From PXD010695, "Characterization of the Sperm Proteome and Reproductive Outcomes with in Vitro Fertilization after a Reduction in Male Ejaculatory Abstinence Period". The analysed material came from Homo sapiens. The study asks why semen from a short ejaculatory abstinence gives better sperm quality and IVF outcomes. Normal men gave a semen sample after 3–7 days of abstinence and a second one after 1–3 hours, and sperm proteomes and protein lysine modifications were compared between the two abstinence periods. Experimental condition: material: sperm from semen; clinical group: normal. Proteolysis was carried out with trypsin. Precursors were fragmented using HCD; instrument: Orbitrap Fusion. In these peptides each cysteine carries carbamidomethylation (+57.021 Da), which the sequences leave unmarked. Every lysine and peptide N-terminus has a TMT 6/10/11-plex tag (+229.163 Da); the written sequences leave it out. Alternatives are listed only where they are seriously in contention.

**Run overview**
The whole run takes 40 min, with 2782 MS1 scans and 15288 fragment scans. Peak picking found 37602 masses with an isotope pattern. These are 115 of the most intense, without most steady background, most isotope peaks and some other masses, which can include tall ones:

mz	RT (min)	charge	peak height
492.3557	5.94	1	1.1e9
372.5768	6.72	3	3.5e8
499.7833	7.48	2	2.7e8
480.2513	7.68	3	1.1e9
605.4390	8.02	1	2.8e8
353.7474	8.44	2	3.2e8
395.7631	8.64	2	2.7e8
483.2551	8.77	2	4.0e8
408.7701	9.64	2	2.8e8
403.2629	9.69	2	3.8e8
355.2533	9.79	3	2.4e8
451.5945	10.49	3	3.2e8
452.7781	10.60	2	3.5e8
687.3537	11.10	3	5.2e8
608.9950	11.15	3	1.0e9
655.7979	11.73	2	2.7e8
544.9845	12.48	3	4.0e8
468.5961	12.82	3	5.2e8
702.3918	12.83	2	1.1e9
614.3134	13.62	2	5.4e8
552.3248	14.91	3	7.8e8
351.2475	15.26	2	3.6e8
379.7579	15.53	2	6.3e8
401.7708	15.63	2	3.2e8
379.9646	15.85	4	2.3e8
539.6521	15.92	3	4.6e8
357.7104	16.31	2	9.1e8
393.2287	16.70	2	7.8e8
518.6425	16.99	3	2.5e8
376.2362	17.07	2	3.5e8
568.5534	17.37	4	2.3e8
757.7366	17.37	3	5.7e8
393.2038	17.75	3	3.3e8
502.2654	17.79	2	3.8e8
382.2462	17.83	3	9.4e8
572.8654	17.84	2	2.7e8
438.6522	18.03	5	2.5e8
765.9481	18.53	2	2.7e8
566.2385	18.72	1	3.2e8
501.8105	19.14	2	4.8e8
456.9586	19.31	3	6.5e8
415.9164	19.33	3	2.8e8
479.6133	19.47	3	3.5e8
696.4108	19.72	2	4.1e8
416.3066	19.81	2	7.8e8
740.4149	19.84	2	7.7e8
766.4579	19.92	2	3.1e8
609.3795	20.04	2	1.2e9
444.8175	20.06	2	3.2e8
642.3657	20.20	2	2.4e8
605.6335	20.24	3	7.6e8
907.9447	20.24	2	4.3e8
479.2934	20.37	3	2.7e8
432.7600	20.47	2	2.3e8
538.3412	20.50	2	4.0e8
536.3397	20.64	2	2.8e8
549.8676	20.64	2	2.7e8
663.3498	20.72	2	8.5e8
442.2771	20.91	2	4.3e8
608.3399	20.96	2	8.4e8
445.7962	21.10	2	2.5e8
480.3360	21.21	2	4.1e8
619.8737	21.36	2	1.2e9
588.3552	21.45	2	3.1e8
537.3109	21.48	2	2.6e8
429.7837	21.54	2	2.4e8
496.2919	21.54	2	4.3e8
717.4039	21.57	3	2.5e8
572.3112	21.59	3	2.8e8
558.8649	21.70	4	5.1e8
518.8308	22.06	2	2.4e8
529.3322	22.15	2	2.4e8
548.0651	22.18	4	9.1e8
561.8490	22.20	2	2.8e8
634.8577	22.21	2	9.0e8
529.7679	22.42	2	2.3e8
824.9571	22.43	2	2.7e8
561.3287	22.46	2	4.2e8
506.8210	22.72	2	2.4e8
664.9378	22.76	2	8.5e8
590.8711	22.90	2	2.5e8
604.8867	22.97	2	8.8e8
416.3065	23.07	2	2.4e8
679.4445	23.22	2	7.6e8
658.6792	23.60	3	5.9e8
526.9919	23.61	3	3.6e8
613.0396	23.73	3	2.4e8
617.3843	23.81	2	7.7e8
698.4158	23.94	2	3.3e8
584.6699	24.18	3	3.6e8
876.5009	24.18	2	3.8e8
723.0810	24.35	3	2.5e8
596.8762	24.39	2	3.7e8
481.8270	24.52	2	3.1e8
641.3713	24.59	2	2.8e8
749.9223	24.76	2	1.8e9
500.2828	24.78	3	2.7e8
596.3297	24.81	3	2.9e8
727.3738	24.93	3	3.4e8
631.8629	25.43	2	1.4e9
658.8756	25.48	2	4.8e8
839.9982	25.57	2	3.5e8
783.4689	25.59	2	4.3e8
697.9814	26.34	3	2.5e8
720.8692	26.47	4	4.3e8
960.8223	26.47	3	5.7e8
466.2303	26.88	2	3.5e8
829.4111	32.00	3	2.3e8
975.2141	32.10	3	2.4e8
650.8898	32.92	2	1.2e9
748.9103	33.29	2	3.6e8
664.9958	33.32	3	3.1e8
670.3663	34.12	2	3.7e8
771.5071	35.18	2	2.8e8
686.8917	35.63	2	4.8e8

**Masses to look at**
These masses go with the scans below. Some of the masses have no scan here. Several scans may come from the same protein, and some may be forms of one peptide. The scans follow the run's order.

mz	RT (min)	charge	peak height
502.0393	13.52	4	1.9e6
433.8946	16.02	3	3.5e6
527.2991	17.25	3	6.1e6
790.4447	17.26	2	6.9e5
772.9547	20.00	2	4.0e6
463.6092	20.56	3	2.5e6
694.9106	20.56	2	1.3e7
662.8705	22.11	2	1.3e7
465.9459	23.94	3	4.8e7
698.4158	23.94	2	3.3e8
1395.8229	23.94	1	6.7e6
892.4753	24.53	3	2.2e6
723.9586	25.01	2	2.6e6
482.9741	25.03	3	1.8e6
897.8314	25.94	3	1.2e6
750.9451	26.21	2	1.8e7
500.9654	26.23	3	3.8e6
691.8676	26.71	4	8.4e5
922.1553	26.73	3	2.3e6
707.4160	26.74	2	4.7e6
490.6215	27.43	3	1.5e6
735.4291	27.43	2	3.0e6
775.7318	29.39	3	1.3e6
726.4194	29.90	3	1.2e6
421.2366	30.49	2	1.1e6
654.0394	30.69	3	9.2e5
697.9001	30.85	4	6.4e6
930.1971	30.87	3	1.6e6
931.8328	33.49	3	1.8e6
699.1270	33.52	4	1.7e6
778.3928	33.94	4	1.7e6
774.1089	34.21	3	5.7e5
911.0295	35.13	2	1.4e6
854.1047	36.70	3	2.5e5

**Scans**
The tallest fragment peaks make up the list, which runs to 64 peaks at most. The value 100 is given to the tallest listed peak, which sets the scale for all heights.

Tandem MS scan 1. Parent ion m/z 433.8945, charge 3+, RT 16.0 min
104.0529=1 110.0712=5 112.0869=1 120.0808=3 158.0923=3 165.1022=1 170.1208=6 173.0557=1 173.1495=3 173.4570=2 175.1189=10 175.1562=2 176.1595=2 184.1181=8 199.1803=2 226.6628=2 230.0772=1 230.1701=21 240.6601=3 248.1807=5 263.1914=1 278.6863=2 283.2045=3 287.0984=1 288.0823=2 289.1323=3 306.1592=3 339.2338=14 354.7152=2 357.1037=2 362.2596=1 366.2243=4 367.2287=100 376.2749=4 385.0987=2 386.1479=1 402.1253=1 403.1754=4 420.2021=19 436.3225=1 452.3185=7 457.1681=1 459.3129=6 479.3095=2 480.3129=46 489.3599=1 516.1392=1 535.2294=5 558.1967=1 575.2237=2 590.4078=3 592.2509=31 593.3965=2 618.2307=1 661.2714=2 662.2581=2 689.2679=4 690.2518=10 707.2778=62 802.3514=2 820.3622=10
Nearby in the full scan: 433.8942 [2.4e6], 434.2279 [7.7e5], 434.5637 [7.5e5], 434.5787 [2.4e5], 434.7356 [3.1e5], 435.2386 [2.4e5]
Matches:
  HLLN(deam)GDNMR - 99%
From: Presequence protease, mitochondrial (PITRM1, Q5JRX3)
Annotated peaks: 104.0529: immonium M | 110.0712: immonium H | 112.0869: immonium R-NH3 | 158.0923: y1-NH3+ | 173.0557: int N(deam)G | 175.1189: y1+ | 184.1181: b1++ | 230.0772: int DN | 230.1701: cleaved tag | 240.6601: b2++ | 287.0984: int GDN | 288.0823: int N(deam)GD | 289.1323: y2-NH3+ | 306.1592: y2+ | 339.2338: a1+ | 354.7152: b4++ | 367.2287: b1+ | 402.1253: int N(deam)GDN | 403.1754: y3-NH3+ | 420.2021: y3+ | 452.3185: a2+ | 480.3129: b2+ | 535.2294: y4+ | 575.2237: y5-NH3+ | 592.2509: y5+ | 593.3965: b3+ | 689.2679: y6-H2O+ | 690.2518: y6-NH3+ | 707.2778: y6+ | 802.3514: y7-H2O+ | 820.3622: y7+

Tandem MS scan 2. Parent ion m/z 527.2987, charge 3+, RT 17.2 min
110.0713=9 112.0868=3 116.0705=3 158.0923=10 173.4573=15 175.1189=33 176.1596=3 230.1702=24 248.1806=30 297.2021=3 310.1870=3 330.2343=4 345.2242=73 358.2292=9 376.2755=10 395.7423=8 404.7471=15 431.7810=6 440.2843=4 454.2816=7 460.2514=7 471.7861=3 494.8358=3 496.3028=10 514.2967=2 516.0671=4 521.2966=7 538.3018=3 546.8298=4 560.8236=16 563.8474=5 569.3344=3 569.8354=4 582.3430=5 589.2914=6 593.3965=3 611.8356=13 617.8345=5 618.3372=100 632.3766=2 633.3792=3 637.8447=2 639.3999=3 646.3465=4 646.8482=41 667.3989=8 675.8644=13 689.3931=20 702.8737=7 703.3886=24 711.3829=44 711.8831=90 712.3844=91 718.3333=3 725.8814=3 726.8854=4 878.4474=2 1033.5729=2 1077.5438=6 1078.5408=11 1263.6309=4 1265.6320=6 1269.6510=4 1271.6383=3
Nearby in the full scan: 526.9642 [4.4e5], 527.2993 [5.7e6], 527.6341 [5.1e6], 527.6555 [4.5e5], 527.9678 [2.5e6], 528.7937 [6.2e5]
Matches:
  QFKEEDGLR - 99%
From: Vesicle-associated membrane protein-associated protein B/C (VAPB, O95292)
Annotated peaks: 112.0868: immonium R-NH3 | 158.0923: y1-NH3+ | 175.1189: y1+ | 230.1702: cleaved tag | 330.2343: a1+ | 345.2242: y3+ | 358.2292: b1+ | 431.7810: b3++ | 460.2514: y4+ | 496.3028: b4++ | 521.2966: p-H2O+++ | 538.3018: y7++ | 560.8236: b5++ | 589.2914: y5+ | 611.8356: y8++ | 618.3372: b6++ | 637.8447: b7-H2O++ | 646.8482: b7++ | 703.3886: b8++ | 718.3333: y6+

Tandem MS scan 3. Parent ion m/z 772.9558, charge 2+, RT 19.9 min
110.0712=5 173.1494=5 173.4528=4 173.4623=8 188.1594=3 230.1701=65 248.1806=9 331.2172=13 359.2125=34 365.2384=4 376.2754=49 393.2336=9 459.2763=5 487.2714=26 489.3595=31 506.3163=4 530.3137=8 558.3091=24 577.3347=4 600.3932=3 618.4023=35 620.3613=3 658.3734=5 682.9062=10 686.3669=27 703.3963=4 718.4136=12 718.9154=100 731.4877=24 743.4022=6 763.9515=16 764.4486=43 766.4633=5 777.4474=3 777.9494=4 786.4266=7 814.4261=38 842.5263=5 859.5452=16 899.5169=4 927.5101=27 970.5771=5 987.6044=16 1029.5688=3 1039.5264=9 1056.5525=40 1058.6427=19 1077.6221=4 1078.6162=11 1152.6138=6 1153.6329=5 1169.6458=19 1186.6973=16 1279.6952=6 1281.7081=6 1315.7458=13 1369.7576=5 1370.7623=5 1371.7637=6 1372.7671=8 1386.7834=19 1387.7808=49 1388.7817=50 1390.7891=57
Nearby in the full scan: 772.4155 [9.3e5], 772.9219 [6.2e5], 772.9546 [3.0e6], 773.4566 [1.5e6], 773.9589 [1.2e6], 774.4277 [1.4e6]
Matches:
  EQAQQIELK - 99%
From: Presequence protease, mitochondrial (PITRM1, Q5JRX3)
Annotated peaks: 230.1701: cleaved tag | 331.2172: a1+ | 359.2125: b1+ | 376.2754: y1+ | 459.2763: a2+ | 487.2714: b2+ | 489.3595: y2+ | 530.3137: a3+ | 558.3091: b3+ | 600.3932: y3-H2O+ | 618.4023: y3+ | 658.3734: a4+ | 686.3669: b4+ | 731.4877: y4+ | 763.9515: p-H2O++ | 764.4486: p-NH3++ | 786.4266: a5+ | 814.4261: b5+ | 842.5263: y5-NH3+ | 859.5452: y5+ | 899.5169: a6+ | 927.5101: b6+ | 970.5771: y6-NH3+ | 987.6044: y6+ | 1039.5264: b7-NH3+ | 1056.5525: b7+ | 1058.6427: y7+ | 1152.6138: b8-NH3+ | 1169.6458: b8+ | 1186.6973: y8+

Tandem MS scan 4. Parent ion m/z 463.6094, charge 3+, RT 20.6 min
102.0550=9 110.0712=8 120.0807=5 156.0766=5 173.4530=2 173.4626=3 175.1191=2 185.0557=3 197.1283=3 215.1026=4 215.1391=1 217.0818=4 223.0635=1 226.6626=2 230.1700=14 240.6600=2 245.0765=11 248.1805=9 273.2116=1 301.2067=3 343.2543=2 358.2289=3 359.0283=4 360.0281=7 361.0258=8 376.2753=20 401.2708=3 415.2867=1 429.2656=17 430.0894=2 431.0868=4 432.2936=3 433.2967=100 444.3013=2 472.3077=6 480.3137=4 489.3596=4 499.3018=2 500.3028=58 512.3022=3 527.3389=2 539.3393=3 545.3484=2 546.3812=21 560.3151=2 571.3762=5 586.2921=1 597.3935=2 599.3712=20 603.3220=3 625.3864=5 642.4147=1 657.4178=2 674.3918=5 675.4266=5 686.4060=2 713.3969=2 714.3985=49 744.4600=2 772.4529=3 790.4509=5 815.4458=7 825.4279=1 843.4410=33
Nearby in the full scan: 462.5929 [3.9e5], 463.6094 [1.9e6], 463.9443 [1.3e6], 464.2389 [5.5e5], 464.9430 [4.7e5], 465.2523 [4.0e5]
Matches:
  AGAAVDELGK - 99%
From: Phosphatidylethanolamine-binding protein 1 (PEBP1, P30086)
Annotated peaks: 102.0550: immonium E | 215.1026: int VD | 217.0818: int DE-CO | 230.1700: cleaved tag | 245.0765: int DE | 273.2116: a1+ | 301.2067: b1+ | 358.2289: b2+ | 376.2753: y1+ | 401.2708: a3+ | 415.2867: y2-H2O+ | 429.2656: b3+ | 433.2967: y2+ | 472.3077: a4+ | 500.3028: b4+ | 546.3812: y3+ | 571.3762: a5+ | 599.3712: b5+ | 657.4178: y4-H2O+ | 675.4266: y4+ | 686.4060: a6+ | 714.3985: b6+ | 790.4509: y5+ | 815.4458: a7+ | 825.4279: b7-H2O+ | 843.4410: b7+

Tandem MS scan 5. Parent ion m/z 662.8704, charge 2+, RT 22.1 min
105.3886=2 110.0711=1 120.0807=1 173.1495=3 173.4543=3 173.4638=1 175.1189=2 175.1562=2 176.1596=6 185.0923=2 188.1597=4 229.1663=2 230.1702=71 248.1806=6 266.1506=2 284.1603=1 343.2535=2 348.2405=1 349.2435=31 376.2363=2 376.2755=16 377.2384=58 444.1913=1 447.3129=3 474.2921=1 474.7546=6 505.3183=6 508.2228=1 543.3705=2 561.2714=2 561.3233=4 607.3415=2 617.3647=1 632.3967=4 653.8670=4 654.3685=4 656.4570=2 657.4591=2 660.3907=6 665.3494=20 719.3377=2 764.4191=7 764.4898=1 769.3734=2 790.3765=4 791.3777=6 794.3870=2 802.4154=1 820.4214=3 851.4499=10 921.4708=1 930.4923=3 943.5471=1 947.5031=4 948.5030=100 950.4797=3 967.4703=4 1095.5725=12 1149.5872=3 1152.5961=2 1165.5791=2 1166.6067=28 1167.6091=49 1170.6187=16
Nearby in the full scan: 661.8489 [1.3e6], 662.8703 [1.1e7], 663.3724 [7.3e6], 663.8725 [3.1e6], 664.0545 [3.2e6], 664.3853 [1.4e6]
Matches:
  FPSVCEK - 99%
From: Myoferlin (MYOF, Q9NZM1)
Annotated peaks: 120.0807: immonium F | 185.0923: int PS | 230.1702: cleaved tag | 266.1506: int PSV-H2O | 284.1603: int PSV | 349.2435: a1+ | 376.2755: y1+ | 377.2384: b1+ | 444.1913: int PSVC | 474.2921: b2+ | 474.7546: y6++ | 505.3183: y2+ | 561.3233: b3+ | 632.3967: a4+ | 653.8670: p-H2O++ | 654.3685: p-H2O++ 13C | 660.3907: b4+ | 665.3494: y3+ | 764.4191: y4+ | 802.4154: b5-H2O+ | 820.4214: b5+ | 851.4499: y5+ | 930.4923: y6-H2O+ | 948.5030: y6+

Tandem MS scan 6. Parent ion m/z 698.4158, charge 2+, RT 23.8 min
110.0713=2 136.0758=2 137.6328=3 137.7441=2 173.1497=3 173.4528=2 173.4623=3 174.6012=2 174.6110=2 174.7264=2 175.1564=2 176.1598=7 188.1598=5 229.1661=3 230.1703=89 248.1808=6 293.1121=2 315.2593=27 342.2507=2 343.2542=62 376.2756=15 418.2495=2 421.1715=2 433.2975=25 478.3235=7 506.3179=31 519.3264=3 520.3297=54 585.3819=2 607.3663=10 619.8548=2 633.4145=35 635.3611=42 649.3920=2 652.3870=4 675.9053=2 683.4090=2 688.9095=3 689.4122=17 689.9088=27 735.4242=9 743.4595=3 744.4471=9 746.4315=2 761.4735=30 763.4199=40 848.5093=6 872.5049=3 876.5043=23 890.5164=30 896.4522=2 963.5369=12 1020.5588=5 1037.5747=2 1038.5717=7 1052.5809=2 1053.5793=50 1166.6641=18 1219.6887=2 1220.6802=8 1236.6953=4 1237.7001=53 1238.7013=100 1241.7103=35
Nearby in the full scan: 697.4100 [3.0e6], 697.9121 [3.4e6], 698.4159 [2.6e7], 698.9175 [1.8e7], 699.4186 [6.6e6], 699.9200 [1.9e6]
Matches:
  LYEQLSGK - 99%
From: Phosphatidylethanolamine-binding protein 1 (PEBP1, P30086)
Annotated peaks: 136.0758: immonium Y | 230.1703: cleaved tag | 293.1121: int YE | 315.2593: a1+ | 343.2542: b1+ | 376.2756: y1+ | 421.1715: int YEQ | 433.2975: y2+ | 478.3235: a2+ | 506.3179: b2+ | 520.3297: y3+ | 607.3663: a3+ | 633.4145: y4+ | 635.3611: b3+ | 689.4122: p-H2O++ | 689.9088: p-NH3++ | 735.4242: a4+ | 743.4595: y5-H2O+ | 744.4471: y5-NH3+ | 761.4735: y5+ | 763.4199: b4+ | 848.5093: a5+ | 872.5049: y6-H2O+ | 876.5043: b5+ | 890.5164: y6+ | 963.5369: b6+ | 1020.5588: b7+ | 1053.5793: y7+

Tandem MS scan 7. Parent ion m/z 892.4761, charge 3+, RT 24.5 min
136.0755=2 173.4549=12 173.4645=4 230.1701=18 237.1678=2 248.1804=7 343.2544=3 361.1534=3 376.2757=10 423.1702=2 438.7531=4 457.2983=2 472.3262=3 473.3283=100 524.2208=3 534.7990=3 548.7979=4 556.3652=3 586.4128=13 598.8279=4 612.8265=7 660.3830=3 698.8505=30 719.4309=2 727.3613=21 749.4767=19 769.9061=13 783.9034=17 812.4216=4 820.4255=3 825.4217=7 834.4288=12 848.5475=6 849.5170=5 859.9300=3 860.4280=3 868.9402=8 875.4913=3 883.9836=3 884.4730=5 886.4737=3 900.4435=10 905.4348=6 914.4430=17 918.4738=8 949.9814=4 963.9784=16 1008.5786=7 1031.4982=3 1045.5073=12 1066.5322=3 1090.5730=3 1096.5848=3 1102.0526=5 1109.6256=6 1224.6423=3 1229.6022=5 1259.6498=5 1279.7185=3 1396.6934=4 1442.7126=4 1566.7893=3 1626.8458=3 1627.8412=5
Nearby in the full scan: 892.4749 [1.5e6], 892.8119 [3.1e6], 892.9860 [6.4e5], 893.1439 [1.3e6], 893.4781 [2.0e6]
Matches:
  CKEGYQGDGLTCVYIPK - 99%
From: Nephronectin (NPNT, Q6UXI9)
Annotated peaks: 136.0755: immonium Y | 230.1701: cleaved tag | 237.1678: y2++ | 361.1534: int TCV | 376.2757: y1+ | 423.1702: int CVY | 438.7531: b3++ | 473.3283: y2+ | 524.2208: int TCVY | 548.7979: b5++ | 586.4128: y3+ | 612.8265: b6++ | 698.8505: b8++ | 727.3613: b9++ | 749.4767: y4+ | 783.9034: b10++ | 825.4217: b11-H2O++ | 834.4288: b11++ | 848.5475: y5+ | 886.4737: p-H2O+++ | 905.4348: b12-H2O++ | 914.4430: b12++ | 963.9784: b13++ | 1008.5786: y6+ | 1045.5073: b14++ | 1096.5848: b5+ | 1102.0526: b15++ | 1109.6256: y7+ | 1224.6423: b6+ | 1279.7185: y9+ | 1396.6934: b8+ | 1566.7893: b10+

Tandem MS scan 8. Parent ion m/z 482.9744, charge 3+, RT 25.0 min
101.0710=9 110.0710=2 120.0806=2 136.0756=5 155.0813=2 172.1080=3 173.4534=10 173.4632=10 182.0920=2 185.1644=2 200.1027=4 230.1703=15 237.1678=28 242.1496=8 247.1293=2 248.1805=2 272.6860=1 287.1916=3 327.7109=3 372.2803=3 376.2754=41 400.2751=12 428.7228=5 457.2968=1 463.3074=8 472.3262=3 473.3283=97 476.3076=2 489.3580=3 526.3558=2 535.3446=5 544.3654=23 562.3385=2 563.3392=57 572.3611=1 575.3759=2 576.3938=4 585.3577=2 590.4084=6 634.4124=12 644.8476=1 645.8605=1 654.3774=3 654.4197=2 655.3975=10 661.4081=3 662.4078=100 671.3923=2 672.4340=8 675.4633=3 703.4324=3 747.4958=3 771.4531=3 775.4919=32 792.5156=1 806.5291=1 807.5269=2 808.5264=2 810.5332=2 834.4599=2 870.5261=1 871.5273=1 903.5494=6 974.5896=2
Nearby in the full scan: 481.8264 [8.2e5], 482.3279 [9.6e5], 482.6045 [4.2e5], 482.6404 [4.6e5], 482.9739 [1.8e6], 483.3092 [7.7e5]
Matches:
  GIYVIQAPK - 99%
From: E3 ubiquitin-protein ligase RNF213 (RNF213, Q63HN8)
Annotated peaks: 101.0710: immonium Q | 136.0756: immonium Y | 172.1080: int QA-CO | 200.1027: int QA | 230.1703: cleaved tag | 237.1678: y2++ | 242.1496: int IQ | 272.6860: y3++ | 287.1916: b1+ | 372.2803: a2+ | 376.2754: y1+ | 400.2751: b2+ | 473.3283: y2+ | 526.3558: y3-H2O+ | 535.3446: a3+ | 544.3654: y3+ | 563.3392: b3+ | 634.4124: a4+ | 655.3975: y4-NH3+ | 662.4078: b4+ | 747.4958: a5+ | 775.4919: b5+ | 903.5494: b6+ | 974.5896: b7+

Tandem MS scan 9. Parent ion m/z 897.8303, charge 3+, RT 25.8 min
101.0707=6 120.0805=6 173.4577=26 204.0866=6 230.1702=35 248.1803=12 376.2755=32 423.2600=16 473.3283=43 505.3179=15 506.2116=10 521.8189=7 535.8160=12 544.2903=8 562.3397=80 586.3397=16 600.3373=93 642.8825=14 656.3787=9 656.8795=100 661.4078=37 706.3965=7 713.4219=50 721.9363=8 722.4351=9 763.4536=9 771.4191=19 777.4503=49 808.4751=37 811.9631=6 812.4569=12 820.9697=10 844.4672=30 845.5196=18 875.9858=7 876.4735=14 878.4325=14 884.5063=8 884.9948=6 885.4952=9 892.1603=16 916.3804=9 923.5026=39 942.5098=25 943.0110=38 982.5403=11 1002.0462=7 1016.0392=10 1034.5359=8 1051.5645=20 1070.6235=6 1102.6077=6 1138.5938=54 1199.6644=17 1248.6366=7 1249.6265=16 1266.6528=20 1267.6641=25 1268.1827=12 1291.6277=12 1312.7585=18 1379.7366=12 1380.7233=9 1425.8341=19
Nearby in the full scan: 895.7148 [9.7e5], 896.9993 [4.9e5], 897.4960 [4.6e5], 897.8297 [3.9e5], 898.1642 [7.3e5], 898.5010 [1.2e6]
Matches:
  KEEPQELLQSQDFVGEK - 99%
From: Arginyl-tRNA--protein transferase 1 (ATE1, O95260)
Annotated peaks: 101.0707: immonium Q | 120.0805: immonium F | 230.1702: cleaved tag | 376.2755: y1+ | 423.2600: b3++ | 505.3179: y2+ | 535.8160: b5++ | 562.3397: y3+ | 600.3373: b6++ | 656.8795: b7++ | 661.4078: y4+ | 713.4219: b8++ | 777.4503: b9++ | 808.4751: y5+ | 811.9631: b10-H2O++ | 812.4569: b10-NH3++ | 820.9697: b10++ | 845.5196: b3+ | 875.9858: b11-H2O++ | 884.9948: b11++ | 885.4952: b11++ 13C | 892.1603: p-NH3+++ | 923.5026: y6+ | 942.5098: b12++ | 943.0110: b12++ 13C | 1016.0392: b13++ | 1034.5359: y7-NH3+ | 1051.5645: y7+ | 1070.6235: b5+ | 1138.5938: y8+ | 1199.6644: b6+ | 1248.6366: y9-H2O+ | 1249.6265: y9-NH3+ | 1266.6528: y9+ | 1267.6641: y9+ 13C | 1312.7585: b7+ | 1379.7366: y10+ | 1425.8341: b8+

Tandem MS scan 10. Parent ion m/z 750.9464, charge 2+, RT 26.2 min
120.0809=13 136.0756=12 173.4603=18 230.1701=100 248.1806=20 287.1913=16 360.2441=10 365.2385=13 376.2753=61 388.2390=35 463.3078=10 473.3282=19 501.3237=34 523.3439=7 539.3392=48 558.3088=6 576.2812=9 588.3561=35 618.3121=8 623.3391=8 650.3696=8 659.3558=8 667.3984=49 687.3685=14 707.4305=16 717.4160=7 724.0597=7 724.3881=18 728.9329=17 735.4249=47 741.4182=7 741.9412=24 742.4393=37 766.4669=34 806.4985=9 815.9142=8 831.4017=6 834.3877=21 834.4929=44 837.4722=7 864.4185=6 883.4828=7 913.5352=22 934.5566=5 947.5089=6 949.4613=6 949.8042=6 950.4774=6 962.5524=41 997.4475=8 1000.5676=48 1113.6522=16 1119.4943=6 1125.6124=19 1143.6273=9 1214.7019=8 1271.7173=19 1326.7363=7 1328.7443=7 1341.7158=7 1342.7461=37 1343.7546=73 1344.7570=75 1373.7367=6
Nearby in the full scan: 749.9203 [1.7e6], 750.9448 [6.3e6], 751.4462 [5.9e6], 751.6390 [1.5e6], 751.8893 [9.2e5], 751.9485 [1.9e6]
Matches:
  GTISFVQYK - 99%
From: EF-hand calcium-binding domain-containing protein 10 (EFCAB10, A6NFE3)
Annotated peaks: 120.0809: immonium F | 136.0756: immonium Y | 230.1701: cleaved tag | 287.1913: b1+ | 360.2441: a2+ | 376.2753: y1+ | 388.2390: b2+ | 473.3282: a3+ | 501.3237: b3+ | 539.3392: y2+ | 588.3561: b4+ | 650.3696: y3-NH3+ | 667.3984: y3+ | 707.4305: a5+ | 717.4160: b5-H2O+ | 735.4249: b5+ | 741.9412: p-H2O++ | 742.4393: p-NH3++ | 766.4669: y4+ | 806.4985: a6+ | 834.4929: b6+ | 913.5352: y5+ | 934.5566: a7+ | 962.5524: b7+ | 1000.5676: y6+ | 1113.6522: y7+ | 1125.6124: b8+ | 1214.7019: y8+

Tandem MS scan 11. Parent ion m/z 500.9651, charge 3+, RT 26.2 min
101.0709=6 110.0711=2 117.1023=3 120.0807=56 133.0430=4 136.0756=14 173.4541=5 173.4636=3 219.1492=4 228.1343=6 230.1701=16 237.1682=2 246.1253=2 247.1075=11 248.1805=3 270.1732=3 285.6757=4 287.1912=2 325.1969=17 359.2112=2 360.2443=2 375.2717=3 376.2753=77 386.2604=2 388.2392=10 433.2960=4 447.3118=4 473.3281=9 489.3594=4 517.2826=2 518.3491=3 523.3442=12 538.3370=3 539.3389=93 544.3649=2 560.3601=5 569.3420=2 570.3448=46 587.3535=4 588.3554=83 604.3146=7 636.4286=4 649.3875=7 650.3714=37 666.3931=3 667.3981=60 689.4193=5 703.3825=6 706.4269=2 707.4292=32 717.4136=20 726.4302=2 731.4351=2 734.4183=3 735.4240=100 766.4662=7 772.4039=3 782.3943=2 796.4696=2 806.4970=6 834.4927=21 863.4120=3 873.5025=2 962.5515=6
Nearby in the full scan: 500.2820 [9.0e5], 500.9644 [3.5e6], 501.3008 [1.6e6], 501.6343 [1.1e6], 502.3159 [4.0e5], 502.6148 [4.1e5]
The same neutral mass as scan 10, in a different charge state and at about the same time. Recurring here: that scan's b4+, b5+, b6+, b7+, y1+, y2+, y3+ and y4+.
Matches:
  GTISFVQYK - 99%
From: EF-hand calcium-binding domain-containing protein 10 (EFCAB10, A6NFE3)
Annotated peaks: 101.0709: immonium Q | 120.0807: immonium F | 136.0756: immonium Y | 228.1343: int VQ | 230.1701: cleaved tag | 270.1732: y2++ | 287.1912: b1+ | 360.2443: a2+ | 376.2753: y1+ | 388.2392: b2+ | 473.3281: a3+ | 539.3389: y2+ | 560.3601: a4+ | 570.3448: b4-H2O+ | 588.3554: b4+ | 649.3875: y3-H2O+ | 650.3714: y3-NH3+ | 667.3981: y3+ | 707.4292: a5+ | 717.4136: b5-H2O+ | 735.4240: b5+ | 766.4662: y4+ | 806.4970: a6+ | 834.4927: b6+ | 962.5515: b7+

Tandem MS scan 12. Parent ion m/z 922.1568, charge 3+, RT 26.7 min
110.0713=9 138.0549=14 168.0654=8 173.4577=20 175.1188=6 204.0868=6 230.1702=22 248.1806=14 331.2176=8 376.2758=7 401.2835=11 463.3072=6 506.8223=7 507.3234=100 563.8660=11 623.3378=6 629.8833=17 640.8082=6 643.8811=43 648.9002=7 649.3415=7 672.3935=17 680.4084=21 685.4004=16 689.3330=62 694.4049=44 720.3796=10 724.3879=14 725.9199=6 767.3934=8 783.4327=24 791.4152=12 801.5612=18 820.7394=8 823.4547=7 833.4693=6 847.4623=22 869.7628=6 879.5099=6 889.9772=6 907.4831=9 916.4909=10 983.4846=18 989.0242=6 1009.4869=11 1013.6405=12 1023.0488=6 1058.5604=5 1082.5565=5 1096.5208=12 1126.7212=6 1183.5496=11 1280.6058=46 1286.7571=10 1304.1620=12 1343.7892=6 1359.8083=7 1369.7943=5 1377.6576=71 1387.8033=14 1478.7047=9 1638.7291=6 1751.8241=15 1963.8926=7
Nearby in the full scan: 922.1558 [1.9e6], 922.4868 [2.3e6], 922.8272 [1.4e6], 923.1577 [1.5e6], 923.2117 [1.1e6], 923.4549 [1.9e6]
Matches:
  TLKPDICTPPSSSMAAFANAAR - 99%
From: EF-hand calcium-binding domain-containing protein 3 (EFCAB3, Q8N7B9)
Annotated peaks: 175.1188: y1+ | 230.1702: cleaved tag | 331.2176: b1+ | 401.2835: b3++ | 507.3234: b5++ | 563.8660: b6++ | 640.8082: y13++ | 643.8811: b7++ | 649.3415: y6+ | 685.4004: b8-H2O++ | 689.3330: y14++ | 694.4049: b8++ | 720.3796: y7+ | 791.4152: y8+ | 801.5612: b3+ | 1009.4869: y10+ | 1013.6405: b5+ | 1023.0488: b15++ | 1058.5604: b16++ | 1096.5208: y11+ | 1126.7212: b6+ | 1183.5496: y12+ | 1280.6058: y13+ | 1286.7571: b7+ | 1359.8083: a8+ | 1369.7943: b8-H2O+ | 1377.6576: y14+ | 1387.8033: b8+ | 1478.7047: y15+ | 1638.7291: y16+ | 1751.8241: y17+ | 1963.8926: y19+

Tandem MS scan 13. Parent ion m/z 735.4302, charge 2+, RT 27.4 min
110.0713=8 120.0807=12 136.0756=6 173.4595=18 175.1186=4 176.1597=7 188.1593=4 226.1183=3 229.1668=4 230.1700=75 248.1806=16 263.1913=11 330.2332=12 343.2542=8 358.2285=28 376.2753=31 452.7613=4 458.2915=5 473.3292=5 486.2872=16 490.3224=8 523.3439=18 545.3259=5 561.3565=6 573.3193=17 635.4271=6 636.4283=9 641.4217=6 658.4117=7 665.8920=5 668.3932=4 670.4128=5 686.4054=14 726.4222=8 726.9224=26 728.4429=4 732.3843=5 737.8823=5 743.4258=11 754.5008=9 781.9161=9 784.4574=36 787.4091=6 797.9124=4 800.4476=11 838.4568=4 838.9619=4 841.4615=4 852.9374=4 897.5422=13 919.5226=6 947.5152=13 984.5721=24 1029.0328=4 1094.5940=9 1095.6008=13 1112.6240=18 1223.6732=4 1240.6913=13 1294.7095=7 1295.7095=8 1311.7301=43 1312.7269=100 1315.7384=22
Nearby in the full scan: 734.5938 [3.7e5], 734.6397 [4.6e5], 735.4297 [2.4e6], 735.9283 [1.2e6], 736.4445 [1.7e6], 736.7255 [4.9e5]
Matches:
  QQSLGGFFK - 99%
From: Breast carcinoma-amplified sequence 1 (BCAS1, O75363)
Annotated peaks: 120.0807: immonium F | 230.1700: cleaved tag | 330.2332: a1+ | 358.2285: b1+ | 376.2753: y1+ | 458.2915: a2+ | 486.2872: b2+ | 523.3439: y2+ | 545.3259: a3+ | 573.3193: b3+ | 658.4117: a4+ | 668.3932: b4-H2O+ | 670.4128: y3+ | 686.4054: b4+ | 726.4222: p-H2O++ | 726.9224: p-NH3++ | 743.4258: b5+ | 784.4574: y5+ | 800.4476: b6+ | 897.5422: y6+ | 919.5226: a7+ | 947.5152: b7+ | 984.5721: y7+ | 1095.6008: y8-NH3+ | 1112.6240: y8+

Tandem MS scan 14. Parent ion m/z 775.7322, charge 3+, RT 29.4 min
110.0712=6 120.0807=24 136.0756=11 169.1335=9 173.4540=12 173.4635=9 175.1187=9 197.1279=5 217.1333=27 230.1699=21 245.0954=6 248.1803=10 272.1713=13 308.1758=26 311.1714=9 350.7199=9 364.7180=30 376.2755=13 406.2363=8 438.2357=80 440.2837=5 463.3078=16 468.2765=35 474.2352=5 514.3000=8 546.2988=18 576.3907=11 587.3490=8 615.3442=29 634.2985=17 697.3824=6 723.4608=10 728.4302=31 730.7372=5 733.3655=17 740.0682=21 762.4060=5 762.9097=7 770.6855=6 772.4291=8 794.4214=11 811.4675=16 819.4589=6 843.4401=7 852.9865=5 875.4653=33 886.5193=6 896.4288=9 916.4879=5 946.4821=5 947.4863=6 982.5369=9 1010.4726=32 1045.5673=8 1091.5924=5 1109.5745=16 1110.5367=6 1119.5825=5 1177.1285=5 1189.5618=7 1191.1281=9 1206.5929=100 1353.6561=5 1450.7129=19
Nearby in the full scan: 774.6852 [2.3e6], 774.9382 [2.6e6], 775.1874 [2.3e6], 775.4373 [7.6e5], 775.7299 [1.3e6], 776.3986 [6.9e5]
Matches:
  THFLM(ox)PFPVNYVGECIR - 99%
From: Presequence protease, mitochondrial (PITRM1, Q5JRX3)
Annotated peaks: 110.0712: immonium H | 120.0807: immonium F | 136.0756: immonium Y | 169.1335: int PV-CO | 175.1187: y1+ | 197.1279: int PV | 230.1699: cleaved tag | 245.0954: int M(ox)P | 308.1758: b3++ | 311.1714: int PVN | 364.7180: b4++ | 438.2357: b5++ | 440.2837: a2+ | 468.2765: b2+ | 474.2352: int PVNY | 587.3490: a3+ | 615.3442: b3+ | 634.2985: y5+ | 728.4302: b4+ | 733.3655: y6+ | 811.4675: b5-CH4SO+ | 875.4653: b5+ | 896.4288: y7+ | 1010.4726: y8+ | 1091.5924: a7+ | 1119.5825: b7+ | 1189.5618: y10-NH3+ | 1206.5929: y10+ | 1353.6561: y11+ | 1450.7129: y12+

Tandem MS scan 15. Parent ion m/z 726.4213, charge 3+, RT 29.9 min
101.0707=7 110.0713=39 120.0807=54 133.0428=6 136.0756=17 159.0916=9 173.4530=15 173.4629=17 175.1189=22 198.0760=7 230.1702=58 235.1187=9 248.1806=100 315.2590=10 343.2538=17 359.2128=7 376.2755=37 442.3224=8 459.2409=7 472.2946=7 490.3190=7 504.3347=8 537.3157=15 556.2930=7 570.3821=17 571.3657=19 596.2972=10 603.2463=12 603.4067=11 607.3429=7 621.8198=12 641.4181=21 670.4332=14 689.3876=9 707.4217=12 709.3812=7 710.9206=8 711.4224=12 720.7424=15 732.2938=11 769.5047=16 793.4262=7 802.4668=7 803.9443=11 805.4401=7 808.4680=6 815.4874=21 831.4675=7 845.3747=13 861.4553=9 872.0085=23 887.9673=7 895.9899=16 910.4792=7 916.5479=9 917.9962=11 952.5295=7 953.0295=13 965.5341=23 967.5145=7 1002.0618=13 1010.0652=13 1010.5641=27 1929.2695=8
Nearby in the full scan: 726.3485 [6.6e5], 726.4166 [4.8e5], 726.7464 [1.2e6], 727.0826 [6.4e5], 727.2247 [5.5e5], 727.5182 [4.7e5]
Matches: no peptide assigned

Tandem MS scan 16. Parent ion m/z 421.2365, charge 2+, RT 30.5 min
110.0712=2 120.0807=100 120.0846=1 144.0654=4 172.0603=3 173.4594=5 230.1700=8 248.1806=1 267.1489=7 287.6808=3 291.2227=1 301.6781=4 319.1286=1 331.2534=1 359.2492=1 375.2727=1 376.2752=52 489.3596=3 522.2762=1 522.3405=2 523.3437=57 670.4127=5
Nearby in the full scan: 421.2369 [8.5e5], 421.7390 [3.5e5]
Matches: unknown

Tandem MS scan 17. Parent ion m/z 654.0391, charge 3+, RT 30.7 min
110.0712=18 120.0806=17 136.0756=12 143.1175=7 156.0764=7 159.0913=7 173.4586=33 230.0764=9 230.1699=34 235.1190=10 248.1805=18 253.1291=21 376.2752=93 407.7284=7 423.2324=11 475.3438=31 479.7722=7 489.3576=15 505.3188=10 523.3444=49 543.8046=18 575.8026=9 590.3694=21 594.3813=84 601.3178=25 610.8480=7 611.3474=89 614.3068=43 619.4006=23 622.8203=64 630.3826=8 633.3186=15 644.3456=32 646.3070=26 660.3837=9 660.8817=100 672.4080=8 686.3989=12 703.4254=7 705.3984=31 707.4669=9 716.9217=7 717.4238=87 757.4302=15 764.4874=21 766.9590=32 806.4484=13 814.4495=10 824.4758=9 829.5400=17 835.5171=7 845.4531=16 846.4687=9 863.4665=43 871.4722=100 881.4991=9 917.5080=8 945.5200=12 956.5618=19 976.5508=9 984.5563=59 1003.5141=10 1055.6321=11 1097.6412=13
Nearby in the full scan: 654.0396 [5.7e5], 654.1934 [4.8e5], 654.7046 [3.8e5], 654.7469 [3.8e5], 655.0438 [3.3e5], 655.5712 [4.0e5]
Matches:
  DLGEIGGIIGTN(deam)DVK - 99%
From: Kinesin heavy chain isoform 5C (KIF5C, O60282)
Annotated peaks: 230.1699: cleaved tag | 376.2752: y1+ | 423.2324: y6-H2O++ | 475.3438: y2+ | 479.7722: y7-H2O++ | 590.3694: y3+ | 644.3456: b4+ | 705.3984: y4+ | 757.4302: b5+ | 806.4484: y5+ | 814.4495: b6+ | 845.4531: y6-H2O+ | 863.4665: y6+ | 871.4722: b7+ | 956.5618: a8+ | 976.5508: y7+ | 984.5563: b8+ | 1097.6412: b9+

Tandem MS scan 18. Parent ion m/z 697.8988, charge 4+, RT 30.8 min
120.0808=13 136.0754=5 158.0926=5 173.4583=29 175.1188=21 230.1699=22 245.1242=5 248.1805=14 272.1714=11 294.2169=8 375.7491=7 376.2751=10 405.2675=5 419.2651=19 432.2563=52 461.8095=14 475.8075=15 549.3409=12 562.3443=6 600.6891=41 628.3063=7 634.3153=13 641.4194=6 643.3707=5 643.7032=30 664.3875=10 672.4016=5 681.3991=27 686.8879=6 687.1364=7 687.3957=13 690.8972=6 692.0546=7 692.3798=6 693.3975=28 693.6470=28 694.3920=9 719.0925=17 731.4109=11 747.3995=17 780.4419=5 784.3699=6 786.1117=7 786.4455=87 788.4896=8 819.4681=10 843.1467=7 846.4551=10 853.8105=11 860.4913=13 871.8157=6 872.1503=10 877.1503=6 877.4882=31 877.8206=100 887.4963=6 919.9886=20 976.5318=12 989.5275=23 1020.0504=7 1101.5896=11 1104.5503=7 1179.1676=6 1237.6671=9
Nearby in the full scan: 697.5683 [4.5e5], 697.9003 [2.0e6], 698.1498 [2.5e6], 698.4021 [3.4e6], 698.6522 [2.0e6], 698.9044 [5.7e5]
Matches:
  KYSIFTEKDEILSDVASR - 99%
From: Cysteine protease ATG4B (ATG4B, Q9Y4P1)
Annotated peaks: 120.0808: immonium F | 136.0754: immonium Y | 158.0926: y1-NH3+ | 175.1188: y1+ | 230.1699: cleaved tag | 245.1242: y2-NH3+ | 294.2169: b1++ | 375.7491: b2++ | 419.2651: b3++ | 432.2563: y4+ | 475.8075: b4++ | 549.3409: b5++ | 562.3443: b8+++ | 600.6891: b9+++ | 634.3153: y6+ | 643.7032: b10+++ | 664.3875: b7++ | 681.3991: b11+++ | 693.3975: p-H2O++++ | 693.6470: p-NH3++++ | 719.0925: b12+++ | 731.4109: y11++ | 747.3995: y7+ | 786.4455: b14+++ | 819.4681: b15+++ | 843.1467: b16+++ | 846.4551: y13++ | 860.4913: y8+ | 872.1503: b17+++ | 919.9886: y14++ | 976.5318: y15++ | 989.5275: y9+ | 1020.0504: y16++ | 1104.5503: y10+ | 1179.1676: b14++

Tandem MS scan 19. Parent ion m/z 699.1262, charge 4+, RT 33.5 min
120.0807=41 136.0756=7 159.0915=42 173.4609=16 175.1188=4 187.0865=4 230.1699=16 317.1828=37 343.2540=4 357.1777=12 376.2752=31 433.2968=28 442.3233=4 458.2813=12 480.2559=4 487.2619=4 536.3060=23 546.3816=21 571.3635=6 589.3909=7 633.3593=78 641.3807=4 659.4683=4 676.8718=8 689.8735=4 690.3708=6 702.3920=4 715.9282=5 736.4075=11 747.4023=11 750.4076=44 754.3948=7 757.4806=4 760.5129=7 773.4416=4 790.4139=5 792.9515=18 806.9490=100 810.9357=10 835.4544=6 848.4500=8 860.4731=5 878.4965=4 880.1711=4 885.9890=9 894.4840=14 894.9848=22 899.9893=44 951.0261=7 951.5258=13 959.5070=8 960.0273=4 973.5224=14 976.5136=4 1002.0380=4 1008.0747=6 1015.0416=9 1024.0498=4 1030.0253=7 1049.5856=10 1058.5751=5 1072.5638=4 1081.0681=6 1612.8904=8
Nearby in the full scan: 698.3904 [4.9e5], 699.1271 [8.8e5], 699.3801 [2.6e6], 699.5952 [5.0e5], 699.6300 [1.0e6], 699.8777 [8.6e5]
Matches:
  LDLPNRPETSFLWFTNPCK - 99%
From: Myoferlin (MYOF, Q9NZM1)
Annotated peaks: 120.0807: immonium F | 159.0915: immonium W | 230.1699: cleaved tag | 317.1828: y3++ | 343.2540: b1+ | 376.2752: y1+ | 458.2813: b2+ | 536.3060: y2+ | 571.3635: b3+ | 633.3593: y3+ | 676.8718: b10++ | 747.4023: y4+ | 750.4076: b11++ | 806.9490: b12++ | 848.4500: y5+ | 899.9893: b13++ | 973.5224: b14++ | 1015.0416: b15-H2O++ | 1024.0498: b15++ | 1072.5638: b16-NH3++ | 1081.0681: b16++ | 1612.8904: b12+

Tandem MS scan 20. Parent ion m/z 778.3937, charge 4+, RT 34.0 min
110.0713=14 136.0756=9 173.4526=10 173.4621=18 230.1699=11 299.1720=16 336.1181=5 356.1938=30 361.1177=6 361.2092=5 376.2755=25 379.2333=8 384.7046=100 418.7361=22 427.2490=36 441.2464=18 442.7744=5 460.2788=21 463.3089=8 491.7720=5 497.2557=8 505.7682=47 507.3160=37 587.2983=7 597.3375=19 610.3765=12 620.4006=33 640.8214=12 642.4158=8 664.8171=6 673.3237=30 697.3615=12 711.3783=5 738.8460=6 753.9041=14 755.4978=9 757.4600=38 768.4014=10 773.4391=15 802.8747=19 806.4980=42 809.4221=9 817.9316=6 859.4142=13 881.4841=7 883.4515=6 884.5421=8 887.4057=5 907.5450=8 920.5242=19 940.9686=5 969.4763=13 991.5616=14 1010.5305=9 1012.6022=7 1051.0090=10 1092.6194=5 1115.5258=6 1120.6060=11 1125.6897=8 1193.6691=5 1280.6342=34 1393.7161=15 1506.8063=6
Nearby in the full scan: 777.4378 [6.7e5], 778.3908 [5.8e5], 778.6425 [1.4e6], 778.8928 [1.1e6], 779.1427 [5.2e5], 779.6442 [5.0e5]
Matches:
  MVHNGIEYGDMQLICEAYHLMK - 90%
From: 6-phosphogluconate dehydrogenase, decarboxylating (PGD, P52209)
Annotated peaks: 110.0713: immonium H | 136.0756: immonium Y | 230.1699: cleaved tag | 299.1720: b3++ | 336.1181: int YGD | 356.1938: b4++ | 361.1177: int CEA | 361.2092: b1+ | 376.2755: y1+ | 379.2333: y4++ | 384.7046: b5++ | 441.2464: b6++ | 460.2788: b2+ | 497.2557: b7-NH3++ | 505.7682: b7++ | 507.3160: y2+ | 587.2983: b8++ | 597.3375: b3+ | 620.4006: y3+ | 640.8214: y8++ | 664.8171: b10-NH3++ | 673.3237: b10++ | 697.3615: y9++ | 711.3783: b4+ | 738.8460: b11++ | 753.9041: y10++ | 757.4600: y4+ | 768.4014: b5+ | 802.8747: b12++ | 809.4221: y11-NH3++ | 817.9316: y11++ | 859.4142: b13++ | 881.4841: b6+ | 883.4515: y12++ | 920.5242: y5+ | 940.9686: y13++ | 969.4763: y14++ | 991.5616: y6+ | 1010.5305: b7+ | 1051.0090: y15++ | 1115.5258: y16++ | 1120.6060: y7+ | 1280.6342: y8+ | 1393.7161: y9+ | 1506.8063: y10+

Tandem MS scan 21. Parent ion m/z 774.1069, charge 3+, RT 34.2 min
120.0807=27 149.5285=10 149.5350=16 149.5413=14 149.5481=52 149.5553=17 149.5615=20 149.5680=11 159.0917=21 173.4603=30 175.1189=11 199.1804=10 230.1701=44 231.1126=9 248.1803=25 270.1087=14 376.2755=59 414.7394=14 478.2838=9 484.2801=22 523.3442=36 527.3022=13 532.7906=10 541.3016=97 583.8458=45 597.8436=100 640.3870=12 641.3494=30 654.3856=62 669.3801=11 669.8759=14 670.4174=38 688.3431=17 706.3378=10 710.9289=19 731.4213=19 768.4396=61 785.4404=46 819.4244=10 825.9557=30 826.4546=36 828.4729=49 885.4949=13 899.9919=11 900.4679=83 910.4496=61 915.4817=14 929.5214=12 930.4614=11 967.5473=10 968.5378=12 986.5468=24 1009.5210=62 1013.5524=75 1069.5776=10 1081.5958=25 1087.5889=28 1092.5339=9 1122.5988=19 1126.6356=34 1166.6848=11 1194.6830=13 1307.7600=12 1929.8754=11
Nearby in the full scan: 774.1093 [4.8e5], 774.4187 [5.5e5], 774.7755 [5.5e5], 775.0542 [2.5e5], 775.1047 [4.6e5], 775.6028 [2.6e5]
Matches:
  RNPELQNLLLDDFFK - 99%
From: 6-phosphogluconate dehydrogenase, decarboxylating (PGD, P52209)
Annotated peaks: 120.0807: immonium F | 230.1701: cleaved tag | 376.2755: y1+ | 484.2801: b6++ | 523.3442: y2+ | 532.7906: b7-NH3++ | 541.3016: b7++ | 597.8436: b8++ | 654.3856: b9++ | 670.4174: y3+ | 710.9289: b10++ | 768.4396: b11++ | 785.4404: y4+ | 825.9557: b12++ | 826.4546: b12++ 13C | 900.4679: y5+ | 967.5473: b6+ | 1013.5524: y6+ | 1081.5958: b7+ | 1126.6356: y7+ | 1166.6848: a8+ | 1194.6830: b8+ | 1307.7600: b9+

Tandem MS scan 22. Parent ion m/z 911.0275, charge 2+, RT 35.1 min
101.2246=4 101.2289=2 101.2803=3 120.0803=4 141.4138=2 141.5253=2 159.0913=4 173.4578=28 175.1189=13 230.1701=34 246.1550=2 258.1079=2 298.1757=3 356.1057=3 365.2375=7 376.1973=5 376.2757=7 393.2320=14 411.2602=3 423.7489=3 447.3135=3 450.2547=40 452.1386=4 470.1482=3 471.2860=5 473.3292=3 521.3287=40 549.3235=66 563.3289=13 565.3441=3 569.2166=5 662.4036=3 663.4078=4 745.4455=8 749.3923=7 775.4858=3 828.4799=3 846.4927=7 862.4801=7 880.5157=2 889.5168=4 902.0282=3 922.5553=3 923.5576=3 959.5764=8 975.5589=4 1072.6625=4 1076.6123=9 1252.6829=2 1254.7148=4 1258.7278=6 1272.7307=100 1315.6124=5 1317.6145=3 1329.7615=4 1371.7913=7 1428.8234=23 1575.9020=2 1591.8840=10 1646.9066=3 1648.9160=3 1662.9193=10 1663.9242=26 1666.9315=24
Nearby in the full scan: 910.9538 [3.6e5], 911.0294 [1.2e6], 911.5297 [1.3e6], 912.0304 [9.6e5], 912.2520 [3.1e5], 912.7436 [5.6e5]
Matches:
  YGVPVTLIGEAVFAR - 99%
From: 6-phosphogluconate dehydrogenase, decarboxylating (PGD, P52209)
Annotated peaks: 120.0803: immonium F | 175.1189: y1+ | 230.1701: cleaved tag | 246.1550: y2+ | 258.1079: int GEA | 298.1757: int PVT | 365.2375: a1+ | 376.1973: y3-NH3+ | 393.2320: b1+ | 411.2602: int PVTL | 450.2547: b2+ | 521.3287: a3+ | 549.3235: b3+ | 563.3289: y5+ | 745.4455: b5+ | 749.3923: y7+ | 828.4799: b6-H2O+ | 846.4927: b6+ | 862.4801: y8+ | 902.0282: p-H2O++ | 959.5764: b7+ | 975.5589: y9+ | 1072.6625: b8+ | 1076.6123: y10+ | 1254.7148: y12-H2O+ | 1258.7278: b10+ | 1272.7307: y12+ | 1329.7615: b11+ | 1371.7913: y13+ | 1428.8234: b12+ | 1575.9020: b13+

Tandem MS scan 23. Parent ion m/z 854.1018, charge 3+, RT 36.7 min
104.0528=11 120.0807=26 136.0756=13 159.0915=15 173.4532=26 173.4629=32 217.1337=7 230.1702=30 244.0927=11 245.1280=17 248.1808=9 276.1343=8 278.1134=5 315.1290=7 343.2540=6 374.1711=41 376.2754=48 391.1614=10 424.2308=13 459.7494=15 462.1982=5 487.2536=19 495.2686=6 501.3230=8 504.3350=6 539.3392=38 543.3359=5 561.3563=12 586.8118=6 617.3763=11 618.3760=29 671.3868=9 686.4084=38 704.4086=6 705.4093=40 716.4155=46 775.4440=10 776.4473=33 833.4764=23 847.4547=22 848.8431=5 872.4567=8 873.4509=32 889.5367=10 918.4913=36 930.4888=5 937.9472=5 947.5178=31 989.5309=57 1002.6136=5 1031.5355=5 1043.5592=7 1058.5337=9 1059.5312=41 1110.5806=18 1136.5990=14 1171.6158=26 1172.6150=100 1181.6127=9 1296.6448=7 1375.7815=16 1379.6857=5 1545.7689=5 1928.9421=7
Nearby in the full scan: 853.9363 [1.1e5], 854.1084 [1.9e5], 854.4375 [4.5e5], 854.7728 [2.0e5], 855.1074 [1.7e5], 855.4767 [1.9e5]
Matches:
  LSASQMAAFQDAYNFFYK - 99%
From: EF-hand calcium-binding domain-containing protein 3 (EFCAB3, Q8N7B9)
Annotated peaks: 104.0528: immonium M | 120.0807: immonium F | 136.0756: immonium Y | 230.1702: cleaved tag | 315.1290: int QDA | 343.2540: b1+ | 376.2754: y1+ | 391.1614: int FQD | 462.1982: int AFQD | 501.3230: b3+ | 539.3392: y2+ | 686.4084: y3+ | 716.4155: b5+ | 833.4764: y4+ | 847.4547: b6+ | 918.4913: b7+ | 930.4888: y5-NH3+ | 947.5178: y5+ | 989.5309: b8+ | 1110.5806: y6+ | 1136.5990: b9+ | 1181.6127: y7+ | 1296.6448: y8+ | 1379.6857: b11+

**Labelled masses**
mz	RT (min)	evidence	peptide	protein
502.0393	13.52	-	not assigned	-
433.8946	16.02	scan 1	HLLN(deam)GDNMR	PITRM1
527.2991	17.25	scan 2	QFKEEDGLR	VAPB
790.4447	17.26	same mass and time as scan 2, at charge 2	QFKEEDGLR	VAPB
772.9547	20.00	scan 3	EQAQQIELK	PITRM1
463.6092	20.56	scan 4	AGAAVDELGK	PEBP1
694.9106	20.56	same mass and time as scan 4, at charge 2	AGAAVDELGK	PEBP1
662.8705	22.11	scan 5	FPSVCEK	MYOF
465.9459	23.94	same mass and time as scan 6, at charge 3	LYEQLSGK	PEBP1
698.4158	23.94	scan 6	LYEQLSGK	PEBP1
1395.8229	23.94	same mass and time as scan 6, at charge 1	LYEQLSGK	PEBP1
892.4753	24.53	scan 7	CKEGYQGDGLTCVYIPK	NPNT
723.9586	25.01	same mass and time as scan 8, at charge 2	GIYVIQAPK	RNF213
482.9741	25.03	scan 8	GIYVIQAPK	RNF213
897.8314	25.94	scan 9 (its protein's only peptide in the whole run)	KEEPQELLQSQDFVGEK	ATE1 (rests on one peptide)
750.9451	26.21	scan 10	GTISFVQYK	EFCAB10
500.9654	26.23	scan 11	GTISFVQYK	EFCAB10
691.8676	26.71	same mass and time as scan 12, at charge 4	TLKPDICTPPSSSMAAFANAAR	EFCAB3
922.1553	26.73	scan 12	TLKPDICTPPSSSMAAFANAAR	EFCAB3
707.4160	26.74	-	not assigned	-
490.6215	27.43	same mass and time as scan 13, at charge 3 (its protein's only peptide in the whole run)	QQSLGGFFK	BCAS1 (rests on one peptide)
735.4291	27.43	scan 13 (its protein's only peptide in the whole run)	QQSLGGFFK	BCAS1 (rests on one peptide)
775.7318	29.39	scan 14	THFLM(ox)PFPVNYVGECIR	PITRM1
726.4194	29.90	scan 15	not assigned	-
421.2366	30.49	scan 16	not assigned	-
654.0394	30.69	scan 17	DLGEIGGIIGTN(deam)DVK	KIF5C
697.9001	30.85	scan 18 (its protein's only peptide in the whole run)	KYSIFTEKDEILSDVASR	ATG4B (rests on one peptide)
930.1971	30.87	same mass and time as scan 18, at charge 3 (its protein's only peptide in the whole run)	KYSIFTEKDEILSDVASR	ATG4B (rests on one peptide)
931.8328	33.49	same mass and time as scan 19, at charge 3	LDLPNRPETSFLWFTNPCK	MYOF
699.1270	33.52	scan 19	LDLPNRPETSFLWFTNPCK	MYOF
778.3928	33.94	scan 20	MVHNGIEYGDMQLICEAYHLMK	PGD
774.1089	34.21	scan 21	RNPELQNLLLDDFFK	PGD
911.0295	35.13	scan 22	YGVPVTLIGEAVFAR	PGD
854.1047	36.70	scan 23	LSASQMAAFQDAYNFFYK	EFCAB3

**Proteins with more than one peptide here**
- Scans 1, 3 and 14: 3 peptides of Presequence protease, mitochondrial (PITRM1, Q5JRX3). These scans cover residues 634-642, 771-779 and 855-871 of its 1037 residues.
- Scans 4 and 6: 2 peptides of Phosphatidylethanolamine-binding protein 1 (PEBP1, P30086). These scans cover residues 30-39 and 180-187 of its 187 residues.
- Scans 5 and 19: 2 peptides of Myoferlin (MYOF, Q9NZM1). These scans cover residues 431-437 and 1996-2014 of its 2061 residues.
- Scans 12 and 23: 2 peptides of EF-hand calcium-binding domain-containing protein 3 (EFCAB3, Q8N7B9). These scans cover residues 44-61 and 189-210 of its 438 residues.
- Scans 20, 21 and 22: 3 peptides of 6-phosphogluconate dehydrogenase, decarboxylating (PGD, P52209). These scans cover residues 185-206, 274-288 and 382-396 of its 483 residues.